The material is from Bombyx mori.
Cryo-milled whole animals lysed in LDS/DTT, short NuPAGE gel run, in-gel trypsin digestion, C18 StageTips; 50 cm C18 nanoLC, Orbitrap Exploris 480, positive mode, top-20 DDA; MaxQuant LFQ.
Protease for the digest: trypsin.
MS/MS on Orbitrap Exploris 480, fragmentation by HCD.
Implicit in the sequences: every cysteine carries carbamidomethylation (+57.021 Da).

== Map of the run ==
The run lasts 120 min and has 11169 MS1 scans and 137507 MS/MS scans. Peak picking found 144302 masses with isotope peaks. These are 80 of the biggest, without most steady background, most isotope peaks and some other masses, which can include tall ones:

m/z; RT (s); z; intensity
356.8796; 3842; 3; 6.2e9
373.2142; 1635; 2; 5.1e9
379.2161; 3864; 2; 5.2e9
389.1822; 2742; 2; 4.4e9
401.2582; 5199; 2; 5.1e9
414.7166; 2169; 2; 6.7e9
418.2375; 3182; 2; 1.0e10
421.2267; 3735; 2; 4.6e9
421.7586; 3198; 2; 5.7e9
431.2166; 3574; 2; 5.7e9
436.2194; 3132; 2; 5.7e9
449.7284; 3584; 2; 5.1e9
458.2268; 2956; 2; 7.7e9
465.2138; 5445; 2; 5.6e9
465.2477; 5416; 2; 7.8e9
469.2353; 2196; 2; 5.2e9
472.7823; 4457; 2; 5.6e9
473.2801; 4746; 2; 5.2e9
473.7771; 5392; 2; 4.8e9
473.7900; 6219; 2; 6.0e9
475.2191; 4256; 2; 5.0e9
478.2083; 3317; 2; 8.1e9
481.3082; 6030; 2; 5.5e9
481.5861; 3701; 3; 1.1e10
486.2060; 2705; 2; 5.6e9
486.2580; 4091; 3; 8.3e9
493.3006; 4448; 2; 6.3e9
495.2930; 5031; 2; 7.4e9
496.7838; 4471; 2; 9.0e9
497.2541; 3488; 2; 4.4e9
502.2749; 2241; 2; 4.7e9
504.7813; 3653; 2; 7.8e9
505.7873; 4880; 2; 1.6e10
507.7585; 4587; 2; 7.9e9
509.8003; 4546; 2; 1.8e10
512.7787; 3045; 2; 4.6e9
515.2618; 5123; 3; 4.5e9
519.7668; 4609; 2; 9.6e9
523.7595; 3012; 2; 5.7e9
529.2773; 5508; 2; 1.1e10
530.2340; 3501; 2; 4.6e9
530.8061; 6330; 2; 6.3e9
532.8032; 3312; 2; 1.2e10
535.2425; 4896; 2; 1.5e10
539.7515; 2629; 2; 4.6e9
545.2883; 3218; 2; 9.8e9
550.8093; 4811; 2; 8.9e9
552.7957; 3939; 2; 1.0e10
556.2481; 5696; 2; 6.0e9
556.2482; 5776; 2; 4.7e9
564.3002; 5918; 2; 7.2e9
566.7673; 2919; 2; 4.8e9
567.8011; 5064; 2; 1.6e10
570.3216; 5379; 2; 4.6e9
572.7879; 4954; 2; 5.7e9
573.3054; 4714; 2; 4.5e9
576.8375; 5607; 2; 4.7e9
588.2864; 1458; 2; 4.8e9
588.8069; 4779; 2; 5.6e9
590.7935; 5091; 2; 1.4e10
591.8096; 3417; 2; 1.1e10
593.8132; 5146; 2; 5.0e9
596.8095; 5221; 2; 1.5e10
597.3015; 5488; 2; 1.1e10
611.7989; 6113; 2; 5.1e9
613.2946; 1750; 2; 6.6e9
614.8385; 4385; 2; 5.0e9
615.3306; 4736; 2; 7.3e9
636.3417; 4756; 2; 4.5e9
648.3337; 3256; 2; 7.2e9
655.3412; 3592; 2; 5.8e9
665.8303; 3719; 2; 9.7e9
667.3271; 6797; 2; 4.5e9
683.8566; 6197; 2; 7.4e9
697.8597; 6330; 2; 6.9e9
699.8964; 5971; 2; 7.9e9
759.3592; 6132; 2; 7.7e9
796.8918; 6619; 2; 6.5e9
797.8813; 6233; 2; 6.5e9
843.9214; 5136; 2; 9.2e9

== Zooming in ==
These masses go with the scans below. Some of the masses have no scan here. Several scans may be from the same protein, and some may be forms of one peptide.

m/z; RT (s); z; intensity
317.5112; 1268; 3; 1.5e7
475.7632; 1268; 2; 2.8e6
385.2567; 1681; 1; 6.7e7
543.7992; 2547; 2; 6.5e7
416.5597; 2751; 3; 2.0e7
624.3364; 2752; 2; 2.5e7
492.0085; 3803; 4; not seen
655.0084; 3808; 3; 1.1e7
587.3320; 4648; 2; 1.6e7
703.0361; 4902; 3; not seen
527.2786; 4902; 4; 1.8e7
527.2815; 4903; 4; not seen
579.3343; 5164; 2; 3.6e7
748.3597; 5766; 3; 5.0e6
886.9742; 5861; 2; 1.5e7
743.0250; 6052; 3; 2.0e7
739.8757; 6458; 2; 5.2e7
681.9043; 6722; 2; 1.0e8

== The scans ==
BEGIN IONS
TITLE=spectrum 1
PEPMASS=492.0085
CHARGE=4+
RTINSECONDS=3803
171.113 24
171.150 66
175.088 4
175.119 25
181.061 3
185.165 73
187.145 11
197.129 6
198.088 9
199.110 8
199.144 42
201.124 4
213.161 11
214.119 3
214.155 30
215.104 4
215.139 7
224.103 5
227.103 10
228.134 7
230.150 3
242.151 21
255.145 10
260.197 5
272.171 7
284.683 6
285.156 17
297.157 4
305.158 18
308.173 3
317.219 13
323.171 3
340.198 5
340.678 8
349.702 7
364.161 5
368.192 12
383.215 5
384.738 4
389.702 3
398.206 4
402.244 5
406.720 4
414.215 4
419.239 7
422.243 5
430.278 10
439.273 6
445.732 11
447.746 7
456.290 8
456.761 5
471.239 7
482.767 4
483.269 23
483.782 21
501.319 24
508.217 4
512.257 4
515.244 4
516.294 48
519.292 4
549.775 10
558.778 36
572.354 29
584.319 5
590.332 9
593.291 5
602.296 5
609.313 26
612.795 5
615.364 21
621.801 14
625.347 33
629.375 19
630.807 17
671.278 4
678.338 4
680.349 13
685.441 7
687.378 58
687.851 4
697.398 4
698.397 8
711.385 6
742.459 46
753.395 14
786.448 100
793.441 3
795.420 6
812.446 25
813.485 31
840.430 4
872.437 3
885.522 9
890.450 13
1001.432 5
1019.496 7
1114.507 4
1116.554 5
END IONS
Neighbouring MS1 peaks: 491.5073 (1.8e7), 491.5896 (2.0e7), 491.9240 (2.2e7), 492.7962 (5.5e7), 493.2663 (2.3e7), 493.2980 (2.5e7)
Marked peaks:
175.119 → y1
305.158 → y5(2+)
340.198 → b6-H2O(2+)
340.678 → y6(2+)
383.215 → y3
414.215 → b3
447.746 → y8(2+)
471.239 → b4
512.257 → y4
584.319 → b5
609.313 → y5
680.349 → y6
697.398 → b6
698.397 → b6 13C
793.441 → y7
Ranked matches:
  LYHGILNEETLAPEHAR isolated at M+2 (confidence 0.90)
Source protein: phytanoyl-CoA dioxygenase (692832, Q2F666)

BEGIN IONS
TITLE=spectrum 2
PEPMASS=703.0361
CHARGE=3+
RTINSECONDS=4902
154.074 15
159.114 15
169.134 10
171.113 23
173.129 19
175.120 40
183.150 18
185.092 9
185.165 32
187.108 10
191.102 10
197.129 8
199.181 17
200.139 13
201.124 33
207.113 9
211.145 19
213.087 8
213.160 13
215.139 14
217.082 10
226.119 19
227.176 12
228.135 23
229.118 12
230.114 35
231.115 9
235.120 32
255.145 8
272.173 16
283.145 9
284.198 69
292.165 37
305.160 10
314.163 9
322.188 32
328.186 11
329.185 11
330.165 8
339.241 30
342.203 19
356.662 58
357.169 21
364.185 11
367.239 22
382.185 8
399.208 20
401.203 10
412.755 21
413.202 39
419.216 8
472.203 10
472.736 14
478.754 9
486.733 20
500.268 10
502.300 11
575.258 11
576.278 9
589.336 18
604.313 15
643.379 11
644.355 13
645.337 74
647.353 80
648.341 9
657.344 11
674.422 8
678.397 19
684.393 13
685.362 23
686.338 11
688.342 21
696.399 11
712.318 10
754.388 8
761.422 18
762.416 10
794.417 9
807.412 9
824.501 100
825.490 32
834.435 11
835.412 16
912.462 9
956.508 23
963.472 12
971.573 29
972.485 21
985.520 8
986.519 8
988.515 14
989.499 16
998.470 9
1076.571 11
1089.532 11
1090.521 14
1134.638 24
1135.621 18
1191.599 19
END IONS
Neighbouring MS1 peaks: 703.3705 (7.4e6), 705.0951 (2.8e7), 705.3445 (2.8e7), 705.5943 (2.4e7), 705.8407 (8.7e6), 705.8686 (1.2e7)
Marked peaks:
235.120 → b2
314.163 → b3-H2O
356.662 → b6(2+)
412.755 → y7(2+)
413.202 → b7(2+)
486.733 → b8(2+)
712.318 → b6
824.501 → y7
971.573 → y8
972.485 → b8
1134.638 → y9
Ranked matches:
  HPPHQDLFYFPIRPVDK isolated at M+1 (confidence 0.65)
Source protein: phytanoyl-CoA dioxygenase (692832, Q2F666), if the peptide is right

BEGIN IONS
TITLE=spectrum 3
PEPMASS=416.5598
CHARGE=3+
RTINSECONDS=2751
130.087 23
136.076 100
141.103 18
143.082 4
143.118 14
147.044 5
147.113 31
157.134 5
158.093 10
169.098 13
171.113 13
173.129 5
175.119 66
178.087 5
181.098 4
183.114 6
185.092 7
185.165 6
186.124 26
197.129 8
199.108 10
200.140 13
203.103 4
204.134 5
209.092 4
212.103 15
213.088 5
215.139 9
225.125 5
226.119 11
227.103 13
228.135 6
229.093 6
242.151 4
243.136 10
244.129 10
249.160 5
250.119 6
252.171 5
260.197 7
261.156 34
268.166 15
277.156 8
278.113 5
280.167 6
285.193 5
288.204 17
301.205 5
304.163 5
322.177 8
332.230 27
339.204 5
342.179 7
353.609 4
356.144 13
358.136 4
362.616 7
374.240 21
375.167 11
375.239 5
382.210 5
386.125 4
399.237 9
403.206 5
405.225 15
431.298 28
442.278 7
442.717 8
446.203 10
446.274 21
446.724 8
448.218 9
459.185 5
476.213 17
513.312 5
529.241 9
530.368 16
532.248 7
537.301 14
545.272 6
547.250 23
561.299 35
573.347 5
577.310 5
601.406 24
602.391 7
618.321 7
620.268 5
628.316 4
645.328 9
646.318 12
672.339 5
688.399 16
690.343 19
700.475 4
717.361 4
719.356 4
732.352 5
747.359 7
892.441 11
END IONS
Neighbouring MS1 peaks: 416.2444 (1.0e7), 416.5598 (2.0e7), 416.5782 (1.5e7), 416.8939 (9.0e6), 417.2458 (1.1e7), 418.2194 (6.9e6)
Marked peaks:
130.087 → y1-NH3
136.076 → immonium Y
147.113 → y1
200.140 → a2
228.135 → b2
244.129 → y2-NH3
261.156 → y2
339.204 → b3-NH3
356.144 → PEE internal
374.240 → y3
446.724 → y7(2+)
537.301 → y4
892.441 → y7
Ranked matches:
  NLKPEEYINK (confidence 0.99)
Source protein: phytanoyl-CoA dioxygenase (692832, Q2F666)

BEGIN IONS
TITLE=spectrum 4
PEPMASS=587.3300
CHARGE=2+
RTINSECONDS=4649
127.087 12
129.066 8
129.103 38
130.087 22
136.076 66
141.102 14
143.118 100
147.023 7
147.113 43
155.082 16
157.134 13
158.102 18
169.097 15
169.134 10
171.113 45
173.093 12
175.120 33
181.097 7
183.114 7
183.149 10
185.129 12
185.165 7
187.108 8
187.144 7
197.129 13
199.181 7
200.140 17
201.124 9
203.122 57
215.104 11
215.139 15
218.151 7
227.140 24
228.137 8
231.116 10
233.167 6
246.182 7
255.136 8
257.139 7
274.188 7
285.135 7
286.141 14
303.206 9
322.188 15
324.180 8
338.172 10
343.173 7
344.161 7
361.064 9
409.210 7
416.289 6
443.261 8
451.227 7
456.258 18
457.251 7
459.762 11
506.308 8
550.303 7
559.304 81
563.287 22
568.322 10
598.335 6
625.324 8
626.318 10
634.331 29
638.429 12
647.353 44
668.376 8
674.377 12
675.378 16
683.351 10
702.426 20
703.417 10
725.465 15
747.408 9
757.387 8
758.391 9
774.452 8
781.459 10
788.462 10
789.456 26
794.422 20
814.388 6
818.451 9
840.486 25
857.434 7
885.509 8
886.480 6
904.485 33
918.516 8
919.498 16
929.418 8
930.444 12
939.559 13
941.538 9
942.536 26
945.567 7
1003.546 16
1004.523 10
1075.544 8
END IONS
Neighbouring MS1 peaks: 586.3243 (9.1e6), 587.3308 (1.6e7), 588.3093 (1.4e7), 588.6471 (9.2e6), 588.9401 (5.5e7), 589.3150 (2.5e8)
Marked peaks:
129.103 → y1-H2O
130.087 → y1-NH3
143.118 → a2
147.113 → y1
171.113 → b2
246.182 → y2
457.251 → PVM(ox)I internal
638.429 → y6-CH4SO
702.426 → y6
789.456 → y7
840.486 → y8-CH4SO
886.480 → y8-H2O
904.485 → y8
939.559 → y9-CH4SO
1003.546 → y9
Ranked matches:
  GIVDSPVM(ox)IVK (confidence 0.99)
Source protein: phytanoyl-CoA dioxygenase (692832, Q2F666)

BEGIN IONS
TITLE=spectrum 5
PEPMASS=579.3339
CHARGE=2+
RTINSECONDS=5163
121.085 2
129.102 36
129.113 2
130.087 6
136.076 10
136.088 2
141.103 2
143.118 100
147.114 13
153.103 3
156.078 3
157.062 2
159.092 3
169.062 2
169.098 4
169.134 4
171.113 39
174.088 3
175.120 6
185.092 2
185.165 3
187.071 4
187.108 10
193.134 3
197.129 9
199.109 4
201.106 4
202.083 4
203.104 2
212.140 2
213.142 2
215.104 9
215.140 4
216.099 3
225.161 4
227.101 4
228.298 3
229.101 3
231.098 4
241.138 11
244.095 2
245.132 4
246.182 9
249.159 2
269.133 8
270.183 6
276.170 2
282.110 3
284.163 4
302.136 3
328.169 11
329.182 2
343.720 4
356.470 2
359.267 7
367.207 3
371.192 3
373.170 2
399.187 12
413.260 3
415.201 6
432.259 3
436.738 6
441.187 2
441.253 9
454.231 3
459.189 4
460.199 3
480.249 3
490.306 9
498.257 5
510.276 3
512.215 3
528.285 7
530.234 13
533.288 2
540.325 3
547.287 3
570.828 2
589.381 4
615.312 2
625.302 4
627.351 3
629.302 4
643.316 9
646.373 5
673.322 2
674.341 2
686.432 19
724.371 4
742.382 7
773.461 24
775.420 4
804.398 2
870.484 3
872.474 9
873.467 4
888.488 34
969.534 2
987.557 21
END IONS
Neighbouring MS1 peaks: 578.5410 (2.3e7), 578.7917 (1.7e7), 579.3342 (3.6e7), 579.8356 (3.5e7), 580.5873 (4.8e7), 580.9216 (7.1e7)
Compared with scan 4, the neutral mass is about 15.99 Da lighter. The peaks in common include that scan's b2, y1 and y2. Moved by the same mass: that scan's y6 to 686.432, y7 to 773.461, y8 to 888.488, y9 to 987.557.
Marked peaks:
129.102 → y1-H2O
130.087 → y1-NH3
143.118 → a2
147.114 → y1
153.103 → b2-H2O
169.134 → PV-CO internal
171.113 → b2
185.092 → SP internal
187.108 → VD-CO internal
197.129 → PV internal
215.104 → VD internal
245.132 → MI internal
246.182 → y2
270.183 → b3
284.163 → SPV internal
302.136 → VDS internal
328.169 → PVM internal
343.720 → y6(2+)
359.267 → y3
399.187 → VDSP internal
415.201 → SPVM internal
441.253 → PVMI internal
454.231 → b5-H2O
490.306 → y4
540.325 → PVMIV internal
570.828 → p-NH3(2+)
589.381 → y5
686.432 → y6
773.461 → y7
870.484 → y8-H2O
888.488 → y8
969.534 → y9-H2O
987.557 → y9
Ranked matches:
  GIVDSPVMIVK (confidence 0.99)
Source protein: phytanoyl-CoA dioxygenase (692832, Q2F666)

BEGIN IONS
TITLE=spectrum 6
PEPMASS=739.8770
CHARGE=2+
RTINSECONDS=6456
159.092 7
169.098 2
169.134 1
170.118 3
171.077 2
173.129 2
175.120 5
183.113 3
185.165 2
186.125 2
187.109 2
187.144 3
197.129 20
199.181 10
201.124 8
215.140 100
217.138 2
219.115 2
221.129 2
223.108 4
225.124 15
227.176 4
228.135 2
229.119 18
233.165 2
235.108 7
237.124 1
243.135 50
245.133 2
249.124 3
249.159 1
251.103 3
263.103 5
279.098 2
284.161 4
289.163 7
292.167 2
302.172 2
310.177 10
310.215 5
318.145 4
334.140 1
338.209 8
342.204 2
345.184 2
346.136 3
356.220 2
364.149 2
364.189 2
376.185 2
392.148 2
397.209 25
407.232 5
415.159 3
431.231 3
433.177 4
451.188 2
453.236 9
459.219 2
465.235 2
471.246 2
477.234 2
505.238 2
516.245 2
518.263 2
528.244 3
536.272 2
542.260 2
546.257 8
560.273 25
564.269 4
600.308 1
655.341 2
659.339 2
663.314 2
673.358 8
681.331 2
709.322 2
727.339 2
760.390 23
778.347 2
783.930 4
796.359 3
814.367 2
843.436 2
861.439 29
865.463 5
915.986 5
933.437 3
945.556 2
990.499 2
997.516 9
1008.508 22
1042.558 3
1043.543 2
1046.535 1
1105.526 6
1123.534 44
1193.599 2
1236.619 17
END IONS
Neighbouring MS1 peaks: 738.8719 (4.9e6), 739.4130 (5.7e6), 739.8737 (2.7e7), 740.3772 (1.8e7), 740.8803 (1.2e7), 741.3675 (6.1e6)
Marked peaks:
173.129 → SL-CO internal
183.113 → SL-H2O internal
199.181 → LI-CO internal
201.124 → SL internal
215.140 → a2
221.129 → FT-CO internal
223.108 → YS-CO internal
225.124 → b2-H2O
227.176 → LI internal
229.119 → ID internal
235.108 → DF-CO internal
243.135 → b2
249.124 → FT internal
251.103 → YS internal
263.103 → DF internal
284.161 → TSL-H2O internal
292.167 → y2-H2O
302.172 → TSL internal
310.177 → y2
338.209 → b3-H2O
342.204 → LID internal
356.220 → b3
364.149 → DFT internal
364.189 → SLY internal
376.185 → IDF internal
397.209 → y3
453.236 → b4-H2O
465.235 → TSLY internal
471.246 → b4
477.234 → IDFT internal
542.260 → y4-H2O
560.273 → y4
600.308 → b5-H2O
655.341 → y5-H2O
673.358 → y5
760.390 → y6
861.439 → y7
990.499 → y8-H2O
1008.508 → y8
1105.526 → y9-H2O
1123.534 → y9
1236.619 → y10
Ranked matches:
  ELIDFTSLYSYK (confidence 0.99)
Source protein: phytanoyl-CoA dioxygenase (692832, Q2F666)

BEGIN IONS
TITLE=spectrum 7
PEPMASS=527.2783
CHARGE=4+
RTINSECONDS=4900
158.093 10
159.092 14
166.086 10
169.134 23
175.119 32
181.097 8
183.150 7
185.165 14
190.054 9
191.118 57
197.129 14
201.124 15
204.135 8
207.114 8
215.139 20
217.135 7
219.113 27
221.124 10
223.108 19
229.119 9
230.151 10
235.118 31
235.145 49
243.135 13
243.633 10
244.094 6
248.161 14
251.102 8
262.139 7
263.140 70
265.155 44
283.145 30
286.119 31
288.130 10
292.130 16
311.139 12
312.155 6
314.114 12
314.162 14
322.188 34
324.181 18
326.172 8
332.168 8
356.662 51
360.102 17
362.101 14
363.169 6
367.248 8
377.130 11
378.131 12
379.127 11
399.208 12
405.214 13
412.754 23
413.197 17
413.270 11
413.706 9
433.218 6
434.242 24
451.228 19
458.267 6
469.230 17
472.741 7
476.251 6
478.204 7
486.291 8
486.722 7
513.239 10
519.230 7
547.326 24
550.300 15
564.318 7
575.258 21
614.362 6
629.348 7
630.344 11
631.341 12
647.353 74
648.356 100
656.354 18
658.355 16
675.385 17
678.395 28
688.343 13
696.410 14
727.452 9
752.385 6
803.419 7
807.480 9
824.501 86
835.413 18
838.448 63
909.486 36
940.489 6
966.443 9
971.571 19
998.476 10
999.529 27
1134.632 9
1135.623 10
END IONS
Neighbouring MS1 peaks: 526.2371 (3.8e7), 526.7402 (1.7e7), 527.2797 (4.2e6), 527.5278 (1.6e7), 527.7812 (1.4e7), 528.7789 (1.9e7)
Marked peaks:
221.124 → y4-NH3(2+)
235.118 → b2
262.139 → y2
314.162 → b3-H2O
332.168 → b3
356.662 → b6(2+)
412.754 → y7(2+)
413.197 → b7(2+)
451.228 → b4-H2O
458.267 → y4
469.230 → b4
486.291 → y8(2+)
614.362 → y5
727.452 → y6
807.480 → y7-NH3
824.501 → y7
971.571 → y8
1134.632 → y9
Ranked matches:
  HPPHQDLFYFPIRPVDK (confidence 0.99)
Source protein: phytanoyl-CoA dioxygenase (692832, Q2F666)

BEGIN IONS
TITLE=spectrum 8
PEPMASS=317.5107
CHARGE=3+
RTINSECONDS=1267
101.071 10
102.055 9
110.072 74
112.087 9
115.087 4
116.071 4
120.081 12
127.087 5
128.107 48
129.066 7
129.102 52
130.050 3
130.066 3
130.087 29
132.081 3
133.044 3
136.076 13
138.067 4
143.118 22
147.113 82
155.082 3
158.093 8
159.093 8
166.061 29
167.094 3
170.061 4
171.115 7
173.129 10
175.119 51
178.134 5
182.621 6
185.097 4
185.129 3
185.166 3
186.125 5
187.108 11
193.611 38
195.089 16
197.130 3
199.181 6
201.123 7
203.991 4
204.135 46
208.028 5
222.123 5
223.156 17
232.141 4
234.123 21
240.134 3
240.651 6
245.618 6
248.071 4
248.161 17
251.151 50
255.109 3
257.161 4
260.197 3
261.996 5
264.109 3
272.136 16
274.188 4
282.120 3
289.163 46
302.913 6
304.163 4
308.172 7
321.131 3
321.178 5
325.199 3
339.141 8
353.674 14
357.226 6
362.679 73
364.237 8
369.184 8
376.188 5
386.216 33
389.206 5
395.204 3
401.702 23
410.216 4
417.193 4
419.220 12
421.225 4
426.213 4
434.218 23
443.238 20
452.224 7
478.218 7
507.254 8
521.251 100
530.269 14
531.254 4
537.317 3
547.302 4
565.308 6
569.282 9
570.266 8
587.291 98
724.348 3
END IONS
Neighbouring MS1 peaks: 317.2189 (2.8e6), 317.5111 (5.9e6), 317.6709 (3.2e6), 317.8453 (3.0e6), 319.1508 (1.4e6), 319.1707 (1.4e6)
Marked peaks:
110.072 → immonium H
112.087 → immonium R-NH3
158.093 → y1-NH3
175.119 → y1
182.621 → b3(2+)
185.097 → y3-NH3(2+)
193.611 → y3(2+)
199.181 → a2
222.123 → y4(2+)
264.109 → HGS-H2O internal
272.136 → y2-NH3
282.120 → HGS internal
289.163 → y2
308.172 → LHG internal
339.141 → HGSG internal
353.674 → y7-H2O(2+)
362.679 → y7(2+)
364.237 → b3
386.216 → y3
395.204 → LHGS internal
410.216 → y8-H2O(2+)
419.220 → y8(2+)
426.213 → y4-NH3
443.238 → y4
530.269 → y5
537.317 → a6
547.302 → b6-H2O
565.308 → b6
569.282 → y6-H2O
570.266 → y6-NH3
587.291 → y6
724.348 → y7
Ranked matches:
  LLHGSGPNR (confidence 0.99)
Source protein: phytanoyl-CoA dioxygenase (692832, Q2F666)

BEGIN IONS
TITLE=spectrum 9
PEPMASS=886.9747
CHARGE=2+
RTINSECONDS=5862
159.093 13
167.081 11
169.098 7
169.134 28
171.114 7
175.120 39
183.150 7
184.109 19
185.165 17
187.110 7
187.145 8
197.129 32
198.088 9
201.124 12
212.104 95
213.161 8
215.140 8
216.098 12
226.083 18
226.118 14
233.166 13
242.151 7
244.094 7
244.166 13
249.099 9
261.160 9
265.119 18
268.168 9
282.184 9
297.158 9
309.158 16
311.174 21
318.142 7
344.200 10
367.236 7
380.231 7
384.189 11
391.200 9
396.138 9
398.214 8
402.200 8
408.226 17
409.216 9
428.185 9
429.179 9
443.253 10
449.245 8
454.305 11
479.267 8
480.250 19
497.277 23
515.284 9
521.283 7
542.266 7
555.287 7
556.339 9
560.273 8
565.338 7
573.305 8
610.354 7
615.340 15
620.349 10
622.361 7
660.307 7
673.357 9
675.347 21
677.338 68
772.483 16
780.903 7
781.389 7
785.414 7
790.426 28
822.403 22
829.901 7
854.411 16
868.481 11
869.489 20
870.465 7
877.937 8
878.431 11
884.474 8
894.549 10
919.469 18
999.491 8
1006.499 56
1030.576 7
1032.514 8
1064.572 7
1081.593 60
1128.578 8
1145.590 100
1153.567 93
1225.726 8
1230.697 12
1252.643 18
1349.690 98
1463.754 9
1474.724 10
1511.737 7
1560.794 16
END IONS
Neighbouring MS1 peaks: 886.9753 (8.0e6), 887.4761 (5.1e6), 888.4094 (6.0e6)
Marked peaks:
175.120 → y1
185.165 → a2
213.161 → b2
309.158 → PNP internal
311.174 → NPV internal
344.200 → PVF internal
408.226 → PNPV internal
560.273 → PVFSE internal
660.307 → y5-NH3
673.357 → PVFSEL internal
675.347 → y11(2+)
677.338 → y5
780.903 → y13(2+)
790.426 → y6
919.469 → y7
1006.499 → y8
1153.567 → y9
1252.643 → y10
1349.690 → y11
1463.754 → y12
1560.794 → y13
Ranked matches:
  VLPNPVFSELPQNYR (confidence 0.99)
Source protein: phytanoyl-CoA dioxygenase (692832, Q2F666)

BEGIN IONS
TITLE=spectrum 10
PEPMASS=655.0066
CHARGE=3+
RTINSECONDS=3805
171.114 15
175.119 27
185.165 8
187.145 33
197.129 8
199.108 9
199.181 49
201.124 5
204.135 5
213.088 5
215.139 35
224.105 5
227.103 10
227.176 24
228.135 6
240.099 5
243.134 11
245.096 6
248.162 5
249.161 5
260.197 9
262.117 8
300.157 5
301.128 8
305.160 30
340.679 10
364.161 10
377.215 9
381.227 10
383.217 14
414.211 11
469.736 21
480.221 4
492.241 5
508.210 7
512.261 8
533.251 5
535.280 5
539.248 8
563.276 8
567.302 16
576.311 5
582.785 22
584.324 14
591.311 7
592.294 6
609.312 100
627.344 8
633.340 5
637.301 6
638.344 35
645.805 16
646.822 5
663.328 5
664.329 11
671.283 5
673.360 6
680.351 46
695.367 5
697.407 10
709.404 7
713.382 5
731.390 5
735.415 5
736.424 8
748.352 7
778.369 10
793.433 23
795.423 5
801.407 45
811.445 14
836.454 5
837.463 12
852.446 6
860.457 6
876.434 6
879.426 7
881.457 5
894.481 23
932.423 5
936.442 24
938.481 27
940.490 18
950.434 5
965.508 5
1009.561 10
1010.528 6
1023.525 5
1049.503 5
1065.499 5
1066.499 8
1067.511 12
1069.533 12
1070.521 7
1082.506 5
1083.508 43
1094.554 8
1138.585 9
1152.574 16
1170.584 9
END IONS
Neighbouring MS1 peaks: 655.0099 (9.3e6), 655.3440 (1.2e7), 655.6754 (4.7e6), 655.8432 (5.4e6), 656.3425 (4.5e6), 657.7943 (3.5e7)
Marked peaks:
175.119 → y1
249.161 → a2
305.160 → y5(2+)
340.679 → y6(2+)
364.161 → PEH internal
383.217 → y3
414.211 → b3
512.261 → y4
584.324 → b5
592.294 → y5-NH3
609.312 → y5
633.340 → b11-H2O(2+)
663.328 → y6-NH3
680.351 → y6
697.407 → b6
793.433 → y7
811.445 → b7
894.481 → y8
940.490 → b8
1023.525 → y9
1069.533 → b9
1152.574 → y10
1170.584 → b10
Ranked matches:
  LYHGILNEETLAPEHAR (confidence 0.99)
Source protein: phytanoyl-CoA dioxygenase (692832, Q2F666)

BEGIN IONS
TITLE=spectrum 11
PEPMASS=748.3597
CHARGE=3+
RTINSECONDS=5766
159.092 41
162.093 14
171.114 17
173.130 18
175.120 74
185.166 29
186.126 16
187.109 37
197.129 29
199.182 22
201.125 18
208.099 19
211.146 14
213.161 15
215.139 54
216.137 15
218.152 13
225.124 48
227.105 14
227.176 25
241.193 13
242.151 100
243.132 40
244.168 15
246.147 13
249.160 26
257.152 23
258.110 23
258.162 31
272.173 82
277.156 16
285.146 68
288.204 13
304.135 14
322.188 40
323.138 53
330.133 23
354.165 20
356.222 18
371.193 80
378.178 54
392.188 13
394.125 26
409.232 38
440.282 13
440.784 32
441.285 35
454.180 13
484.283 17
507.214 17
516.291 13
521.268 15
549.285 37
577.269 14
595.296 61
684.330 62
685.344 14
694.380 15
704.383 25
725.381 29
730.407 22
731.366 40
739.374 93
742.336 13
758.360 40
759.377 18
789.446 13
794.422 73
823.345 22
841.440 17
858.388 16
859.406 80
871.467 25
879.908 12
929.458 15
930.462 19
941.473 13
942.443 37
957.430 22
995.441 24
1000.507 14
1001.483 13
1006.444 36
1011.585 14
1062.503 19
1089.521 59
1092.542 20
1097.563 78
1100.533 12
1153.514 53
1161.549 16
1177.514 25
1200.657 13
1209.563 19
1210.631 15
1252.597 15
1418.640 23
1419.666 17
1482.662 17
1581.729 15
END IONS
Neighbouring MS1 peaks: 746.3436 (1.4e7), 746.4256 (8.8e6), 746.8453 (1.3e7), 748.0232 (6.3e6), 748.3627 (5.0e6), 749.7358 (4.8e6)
Marked peaks:
175.120 → y1
225.124 → b2-NH3
242.151 → b2
272.173 → y2
330.133 → DDV internal
354.165 → b3-NH3
356.222 → EIL internal
371.193 → b3
394.125 → YDD internal
409.232 → y3
484.283 → b4
507.214 → LYDD internal
595.296 → y5
758.360 → y6
859.406 → y7
942.443 → y8-CH4SO
1006.444 → y8
1089.521 → y9-CH4SO
1153.514 → y9
1418.640 → y12-CH4SO
Ranked matches:
  LQEILYDDVFM(ox)TYGEHPR isolated at M+1 (confidence 0.99)
Source protein: phytanoyl-CoA dioxygenase (692832, Q2F666)

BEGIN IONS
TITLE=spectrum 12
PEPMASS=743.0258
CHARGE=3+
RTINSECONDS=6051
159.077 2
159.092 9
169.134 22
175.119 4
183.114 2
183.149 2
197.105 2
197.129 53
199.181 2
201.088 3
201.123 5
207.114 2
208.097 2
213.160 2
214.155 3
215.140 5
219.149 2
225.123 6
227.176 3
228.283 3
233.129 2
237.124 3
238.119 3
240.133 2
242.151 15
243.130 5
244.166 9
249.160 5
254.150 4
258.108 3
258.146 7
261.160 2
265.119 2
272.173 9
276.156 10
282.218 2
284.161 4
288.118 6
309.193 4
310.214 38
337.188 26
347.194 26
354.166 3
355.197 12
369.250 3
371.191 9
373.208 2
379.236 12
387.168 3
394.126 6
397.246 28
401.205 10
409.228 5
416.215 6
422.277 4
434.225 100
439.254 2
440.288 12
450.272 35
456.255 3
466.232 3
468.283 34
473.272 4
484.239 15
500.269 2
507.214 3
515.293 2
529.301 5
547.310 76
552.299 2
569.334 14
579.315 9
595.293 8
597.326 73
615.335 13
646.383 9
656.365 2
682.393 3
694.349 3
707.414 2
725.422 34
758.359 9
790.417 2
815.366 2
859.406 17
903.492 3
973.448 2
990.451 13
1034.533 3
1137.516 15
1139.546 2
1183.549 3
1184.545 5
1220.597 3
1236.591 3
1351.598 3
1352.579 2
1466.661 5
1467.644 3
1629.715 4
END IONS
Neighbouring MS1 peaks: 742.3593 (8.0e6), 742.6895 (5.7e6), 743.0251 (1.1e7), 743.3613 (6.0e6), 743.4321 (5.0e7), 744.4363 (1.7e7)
Marked peaks:
175.119 → y1
214.155 → a2
225.123 → b2-NH3
242.151 → b2
272.173 → y2
354.166 → b3-NH3
371.191 → b3
409.228 → y3
595.293 → y5
758.359 → y6
815.366 → y13(2+)
859.406 → y7
973.448 → b8-NH3
990.451 → y8
1137.516 → y9
1236.591 → b10
1351.598 → y11
1466.661 → y12
1629.715 → y13
Ranked matches:
  LQEILYDDVFMTYGEHPR isolated at M+1 (confidence 0.90)
Source protein: phytanoyl-CoA dioxygenase (692832, Q2F666)

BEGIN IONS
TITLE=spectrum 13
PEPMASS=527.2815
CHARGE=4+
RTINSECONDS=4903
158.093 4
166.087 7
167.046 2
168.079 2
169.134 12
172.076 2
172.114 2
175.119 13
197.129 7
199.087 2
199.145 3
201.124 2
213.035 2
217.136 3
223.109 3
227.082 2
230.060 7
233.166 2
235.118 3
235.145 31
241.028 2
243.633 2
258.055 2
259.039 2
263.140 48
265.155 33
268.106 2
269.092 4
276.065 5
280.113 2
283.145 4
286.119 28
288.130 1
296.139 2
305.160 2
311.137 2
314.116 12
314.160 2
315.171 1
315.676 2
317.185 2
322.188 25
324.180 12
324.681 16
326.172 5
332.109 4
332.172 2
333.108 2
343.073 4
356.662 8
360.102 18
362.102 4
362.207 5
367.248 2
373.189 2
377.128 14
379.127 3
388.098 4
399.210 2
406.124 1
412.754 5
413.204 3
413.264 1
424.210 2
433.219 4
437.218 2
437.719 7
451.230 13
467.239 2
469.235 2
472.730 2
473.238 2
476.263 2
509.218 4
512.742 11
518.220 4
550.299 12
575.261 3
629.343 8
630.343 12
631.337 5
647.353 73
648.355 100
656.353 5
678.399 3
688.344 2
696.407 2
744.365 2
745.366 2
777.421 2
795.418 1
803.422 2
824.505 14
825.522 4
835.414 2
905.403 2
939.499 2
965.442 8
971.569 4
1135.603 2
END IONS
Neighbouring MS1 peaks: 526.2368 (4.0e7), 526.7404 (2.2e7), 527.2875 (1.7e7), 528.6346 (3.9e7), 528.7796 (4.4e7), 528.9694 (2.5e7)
The same precursor as scan 7 and at about the same time. The peaks in common include that scan's b2, b3, b4, b6(2+), b7(2+), y7, y7(2+) and y8.
Marked peaks:
235.118 → b2
314.160 → b3-H2O
332.172 → b3
356.662 → b6(2+)
412.754 → y7(2+)
413.204 → b7(2+)
469.235 → b4
824.505 → y7
971.569 → y8
Ranked matches:
  HPPHQDLFYFPIRPVDK (confidence 0.90)
Source protein: phytanoyl-CoA dioxygenase (692832, Q2F666)

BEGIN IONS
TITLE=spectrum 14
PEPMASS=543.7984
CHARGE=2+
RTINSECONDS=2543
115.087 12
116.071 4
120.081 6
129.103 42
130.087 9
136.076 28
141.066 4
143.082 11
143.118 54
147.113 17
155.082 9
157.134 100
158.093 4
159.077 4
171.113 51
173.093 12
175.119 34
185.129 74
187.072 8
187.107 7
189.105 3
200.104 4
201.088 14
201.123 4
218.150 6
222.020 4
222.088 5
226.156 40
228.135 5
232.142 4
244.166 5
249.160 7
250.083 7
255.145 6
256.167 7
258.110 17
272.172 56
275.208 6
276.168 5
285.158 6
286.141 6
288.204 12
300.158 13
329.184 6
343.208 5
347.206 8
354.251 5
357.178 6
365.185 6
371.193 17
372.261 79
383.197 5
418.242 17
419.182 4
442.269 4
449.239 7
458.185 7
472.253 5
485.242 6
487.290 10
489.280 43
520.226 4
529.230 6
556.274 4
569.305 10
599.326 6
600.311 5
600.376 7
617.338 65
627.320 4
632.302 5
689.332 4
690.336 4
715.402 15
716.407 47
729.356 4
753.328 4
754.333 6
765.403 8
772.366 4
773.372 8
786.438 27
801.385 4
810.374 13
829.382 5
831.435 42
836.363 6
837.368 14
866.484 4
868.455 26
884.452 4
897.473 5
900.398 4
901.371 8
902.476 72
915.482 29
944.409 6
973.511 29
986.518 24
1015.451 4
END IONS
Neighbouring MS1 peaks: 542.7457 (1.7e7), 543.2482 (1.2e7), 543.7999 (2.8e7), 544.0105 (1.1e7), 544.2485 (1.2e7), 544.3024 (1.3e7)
Marked peaks:
157.134 → a2
158.093 → y1-NH3
175.119 → y1
185.129 → b2
256.167 → b3
258.110 → AAD internal
276.168 → y2
286.141 → ADV internal
347.206 → y3
357.178 → AADV internal
371.193 → b4
418.242 → y4
472.253 → y5-NH3
489.280 → y5
599.326 → y6-H2O
600.311 → y6-NH3
617.338 → y6
716.407 → y7
831.435 → y8
902.476 → y9
973.511 → y10
Ranked matches:
  LAADVQAAATR (confidence 0.99)
Source protein: phytanoyl-CoA dioxygenase (692832, Q2F666)

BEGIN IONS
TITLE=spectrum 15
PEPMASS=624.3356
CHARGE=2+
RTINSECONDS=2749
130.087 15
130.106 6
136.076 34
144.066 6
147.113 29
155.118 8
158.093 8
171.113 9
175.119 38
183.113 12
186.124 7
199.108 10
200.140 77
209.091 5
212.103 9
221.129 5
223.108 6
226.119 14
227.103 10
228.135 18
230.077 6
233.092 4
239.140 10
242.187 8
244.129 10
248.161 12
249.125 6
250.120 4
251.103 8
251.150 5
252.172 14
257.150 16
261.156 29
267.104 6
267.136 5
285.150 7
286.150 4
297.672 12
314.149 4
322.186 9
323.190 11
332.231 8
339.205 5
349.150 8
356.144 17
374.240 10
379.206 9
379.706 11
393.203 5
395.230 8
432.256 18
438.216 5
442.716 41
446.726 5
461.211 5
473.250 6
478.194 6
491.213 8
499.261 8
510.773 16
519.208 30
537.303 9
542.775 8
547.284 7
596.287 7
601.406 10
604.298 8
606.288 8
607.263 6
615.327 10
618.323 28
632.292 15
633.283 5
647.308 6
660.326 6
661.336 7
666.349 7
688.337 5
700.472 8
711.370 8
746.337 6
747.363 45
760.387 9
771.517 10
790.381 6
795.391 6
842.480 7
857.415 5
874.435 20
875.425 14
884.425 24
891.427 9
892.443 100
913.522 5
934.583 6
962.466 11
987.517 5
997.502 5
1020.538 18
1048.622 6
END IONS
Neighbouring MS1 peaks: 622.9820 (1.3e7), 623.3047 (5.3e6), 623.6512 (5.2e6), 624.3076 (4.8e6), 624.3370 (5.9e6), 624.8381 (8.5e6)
Same neutral mass as scan 3, in a different charge state and at about the same time. Recurring here: that scan's b2, y1, y2, y3, y4, y7 and y7(2+).
Marked peaks:
130.087 → y1-NH3
136.076 → immonium Y
147.113 → y1
200.140 → a2
228.135 → b2
244.129 → y2-NH3
261.156 → y2
339.205 → b3-NH3
356.144 → PEE internal
374.240 → y3
438.216 → y7-NH3(2+)
446.726 → y7(2+)
510.773 → y8(2+)
519.208 → PEEY internal
537.303 → y4
542.775 → b9-NH3(2+)
615.327 → p-H2O(2+)
632.292 → PEEYI internal
666.349 → y5
711.370 → b6
746.337 → PEEYIN internal
795.391 → y6
874.435 → b7
892.443 → y7
987.517 → b8
1020.538 → y8
Ranked matches:
  NLKPEEYINK (confidence 0.99)
Source protein: phytanoyl-CoA dioxygenase (692832, Q2F666)

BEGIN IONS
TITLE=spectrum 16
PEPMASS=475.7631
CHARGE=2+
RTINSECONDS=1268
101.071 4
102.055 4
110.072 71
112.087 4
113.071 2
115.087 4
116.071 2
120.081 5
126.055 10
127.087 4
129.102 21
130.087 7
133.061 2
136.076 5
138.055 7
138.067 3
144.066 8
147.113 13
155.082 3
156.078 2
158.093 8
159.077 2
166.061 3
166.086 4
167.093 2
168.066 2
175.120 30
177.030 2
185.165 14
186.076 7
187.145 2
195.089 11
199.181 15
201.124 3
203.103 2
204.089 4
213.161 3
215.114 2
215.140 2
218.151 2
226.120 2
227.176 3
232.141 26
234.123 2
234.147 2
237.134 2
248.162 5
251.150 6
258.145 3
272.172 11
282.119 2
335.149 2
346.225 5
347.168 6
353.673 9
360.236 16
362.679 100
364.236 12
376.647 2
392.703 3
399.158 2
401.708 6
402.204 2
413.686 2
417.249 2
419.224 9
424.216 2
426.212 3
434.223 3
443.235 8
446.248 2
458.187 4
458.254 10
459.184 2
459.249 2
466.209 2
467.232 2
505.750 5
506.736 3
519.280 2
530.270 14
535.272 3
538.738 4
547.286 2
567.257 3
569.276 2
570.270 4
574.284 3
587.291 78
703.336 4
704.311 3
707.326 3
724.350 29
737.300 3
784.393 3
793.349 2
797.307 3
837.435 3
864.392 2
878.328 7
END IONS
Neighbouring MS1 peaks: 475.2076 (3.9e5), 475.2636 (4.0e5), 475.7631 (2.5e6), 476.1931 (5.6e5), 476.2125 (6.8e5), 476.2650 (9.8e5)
Same neutral mass as scan 8, at another charge and at about the same time. Recurring here: that scan's b3, y1, y4, y5, y6, y7, y7(2+) and y8(2+).
Marked peaks:
110.072 → immonium H
112.087 → immonium R-NH3
127.087 → GP-CO internal
155.082 → GP internal
158.093 → y1-NH3
167.093 → HG-CO internal
175.120 → y1
195.089 → HG internal
199.181 → a2
227.176 → b2
251.150 → LH internal
282.119 → HGS internal
346.225 → b3-H2O
353.673 → y7-H2O(2+)
362.679 → y7(2+)
364.236 → b3
419.224 → y8(2+)
426.212 → y4-NH3
443.235 → y4
530.270 → y5
569.276 → y6-H2O
570.270 → y6-NH3
587.291 → y6
707.326 → y7-NH3
724.350 → y7
837.435 → y8
Ranked matches:
  LLHGSGPNR (confidence 0.99)
Source protein: phytanoyl-CoA dioxygenase (692832, Q2F666)

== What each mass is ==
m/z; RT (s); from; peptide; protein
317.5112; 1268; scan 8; LLHGSGPNR; phytanoyl-CoA dioxygenase (Q2F666)
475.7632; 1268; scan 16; LLHGSGPNR; phytanoyl-CoA dioxygenase (Q2F666)
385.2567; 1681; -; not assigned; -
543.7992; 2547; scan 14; LAADVQAAATR; phytanoyl-CoA dioxygenase (Q2F666)
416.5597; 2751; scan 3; NLKPEEYINK; phytanoyl-CoA dioxygenase (Q2F666)
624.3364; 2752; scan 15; NLKPEEYINK; phytanoyl-CoA dioxygenase (Q2F666)
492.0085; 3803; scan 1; LYHGILNEETLAPEHAR isolated at M+2; phytanoyl-CoA dioxygenase (Q2F666)
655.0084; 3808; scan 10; LYHGILNEETLAPEHAR; phytanoyl-CoA dioxygenase (Q2F666)
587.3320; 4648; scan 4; GIVDSPVM(ox)IVK; phytanoyl-CoA dioxygenase (Q2F666)
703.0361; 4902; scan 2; HPPHQDLFYFPIRPVDK isolated at M+1 (uncertain); phytanoyl-CoA dioxygenase (Q2F666), if the peptide is right
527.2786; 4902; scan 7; HPPHQDLFYFPIRPVDK; phytanoyl-CoA dioxygenase (Q2F666)
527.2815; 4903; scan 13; HPPHQDLFYFPIRPVDK; phytanoyl-CoA dioxygenase (Q2F666)
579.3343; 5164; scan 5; GIVDSPVMIVK; phytanoyl-CoA dioxygenase (Q2F666)
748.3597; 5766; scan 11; LQEILYDDVFM(ox)TYGEHPR isolated at M+1; phytanoyl-CoA dioxygenase (Q2F666)
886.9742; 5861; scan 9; VLPNPVFSELPQNYR; phytanoyl-CoA dioxygenase (Q2F666)
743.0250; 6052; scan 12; LQEILYDDVFMTYGEHPR isolated at M+1; phytanoyl-CoA dioxygenase (Q2F666)
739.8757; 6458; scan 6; ELIDFTSLYSYK; phytanoyl-CoA dioxygenase (Q2F666)
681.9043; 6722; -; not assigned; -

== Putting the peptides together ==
- Scans 1, 3, 4, 5, 6, 7, 8, 9, 10, 11, 12, 13, 14, 15 and 16: 9 peptides of phytanoyl-CoA dioxygenase (692832, Q2F666). These scans cover residues 8-22, 41-52, 61-71, 79-106, 136-152, 194-210, 227-235 and 265-275 of its 300 residues. Scan 2 may belong here too.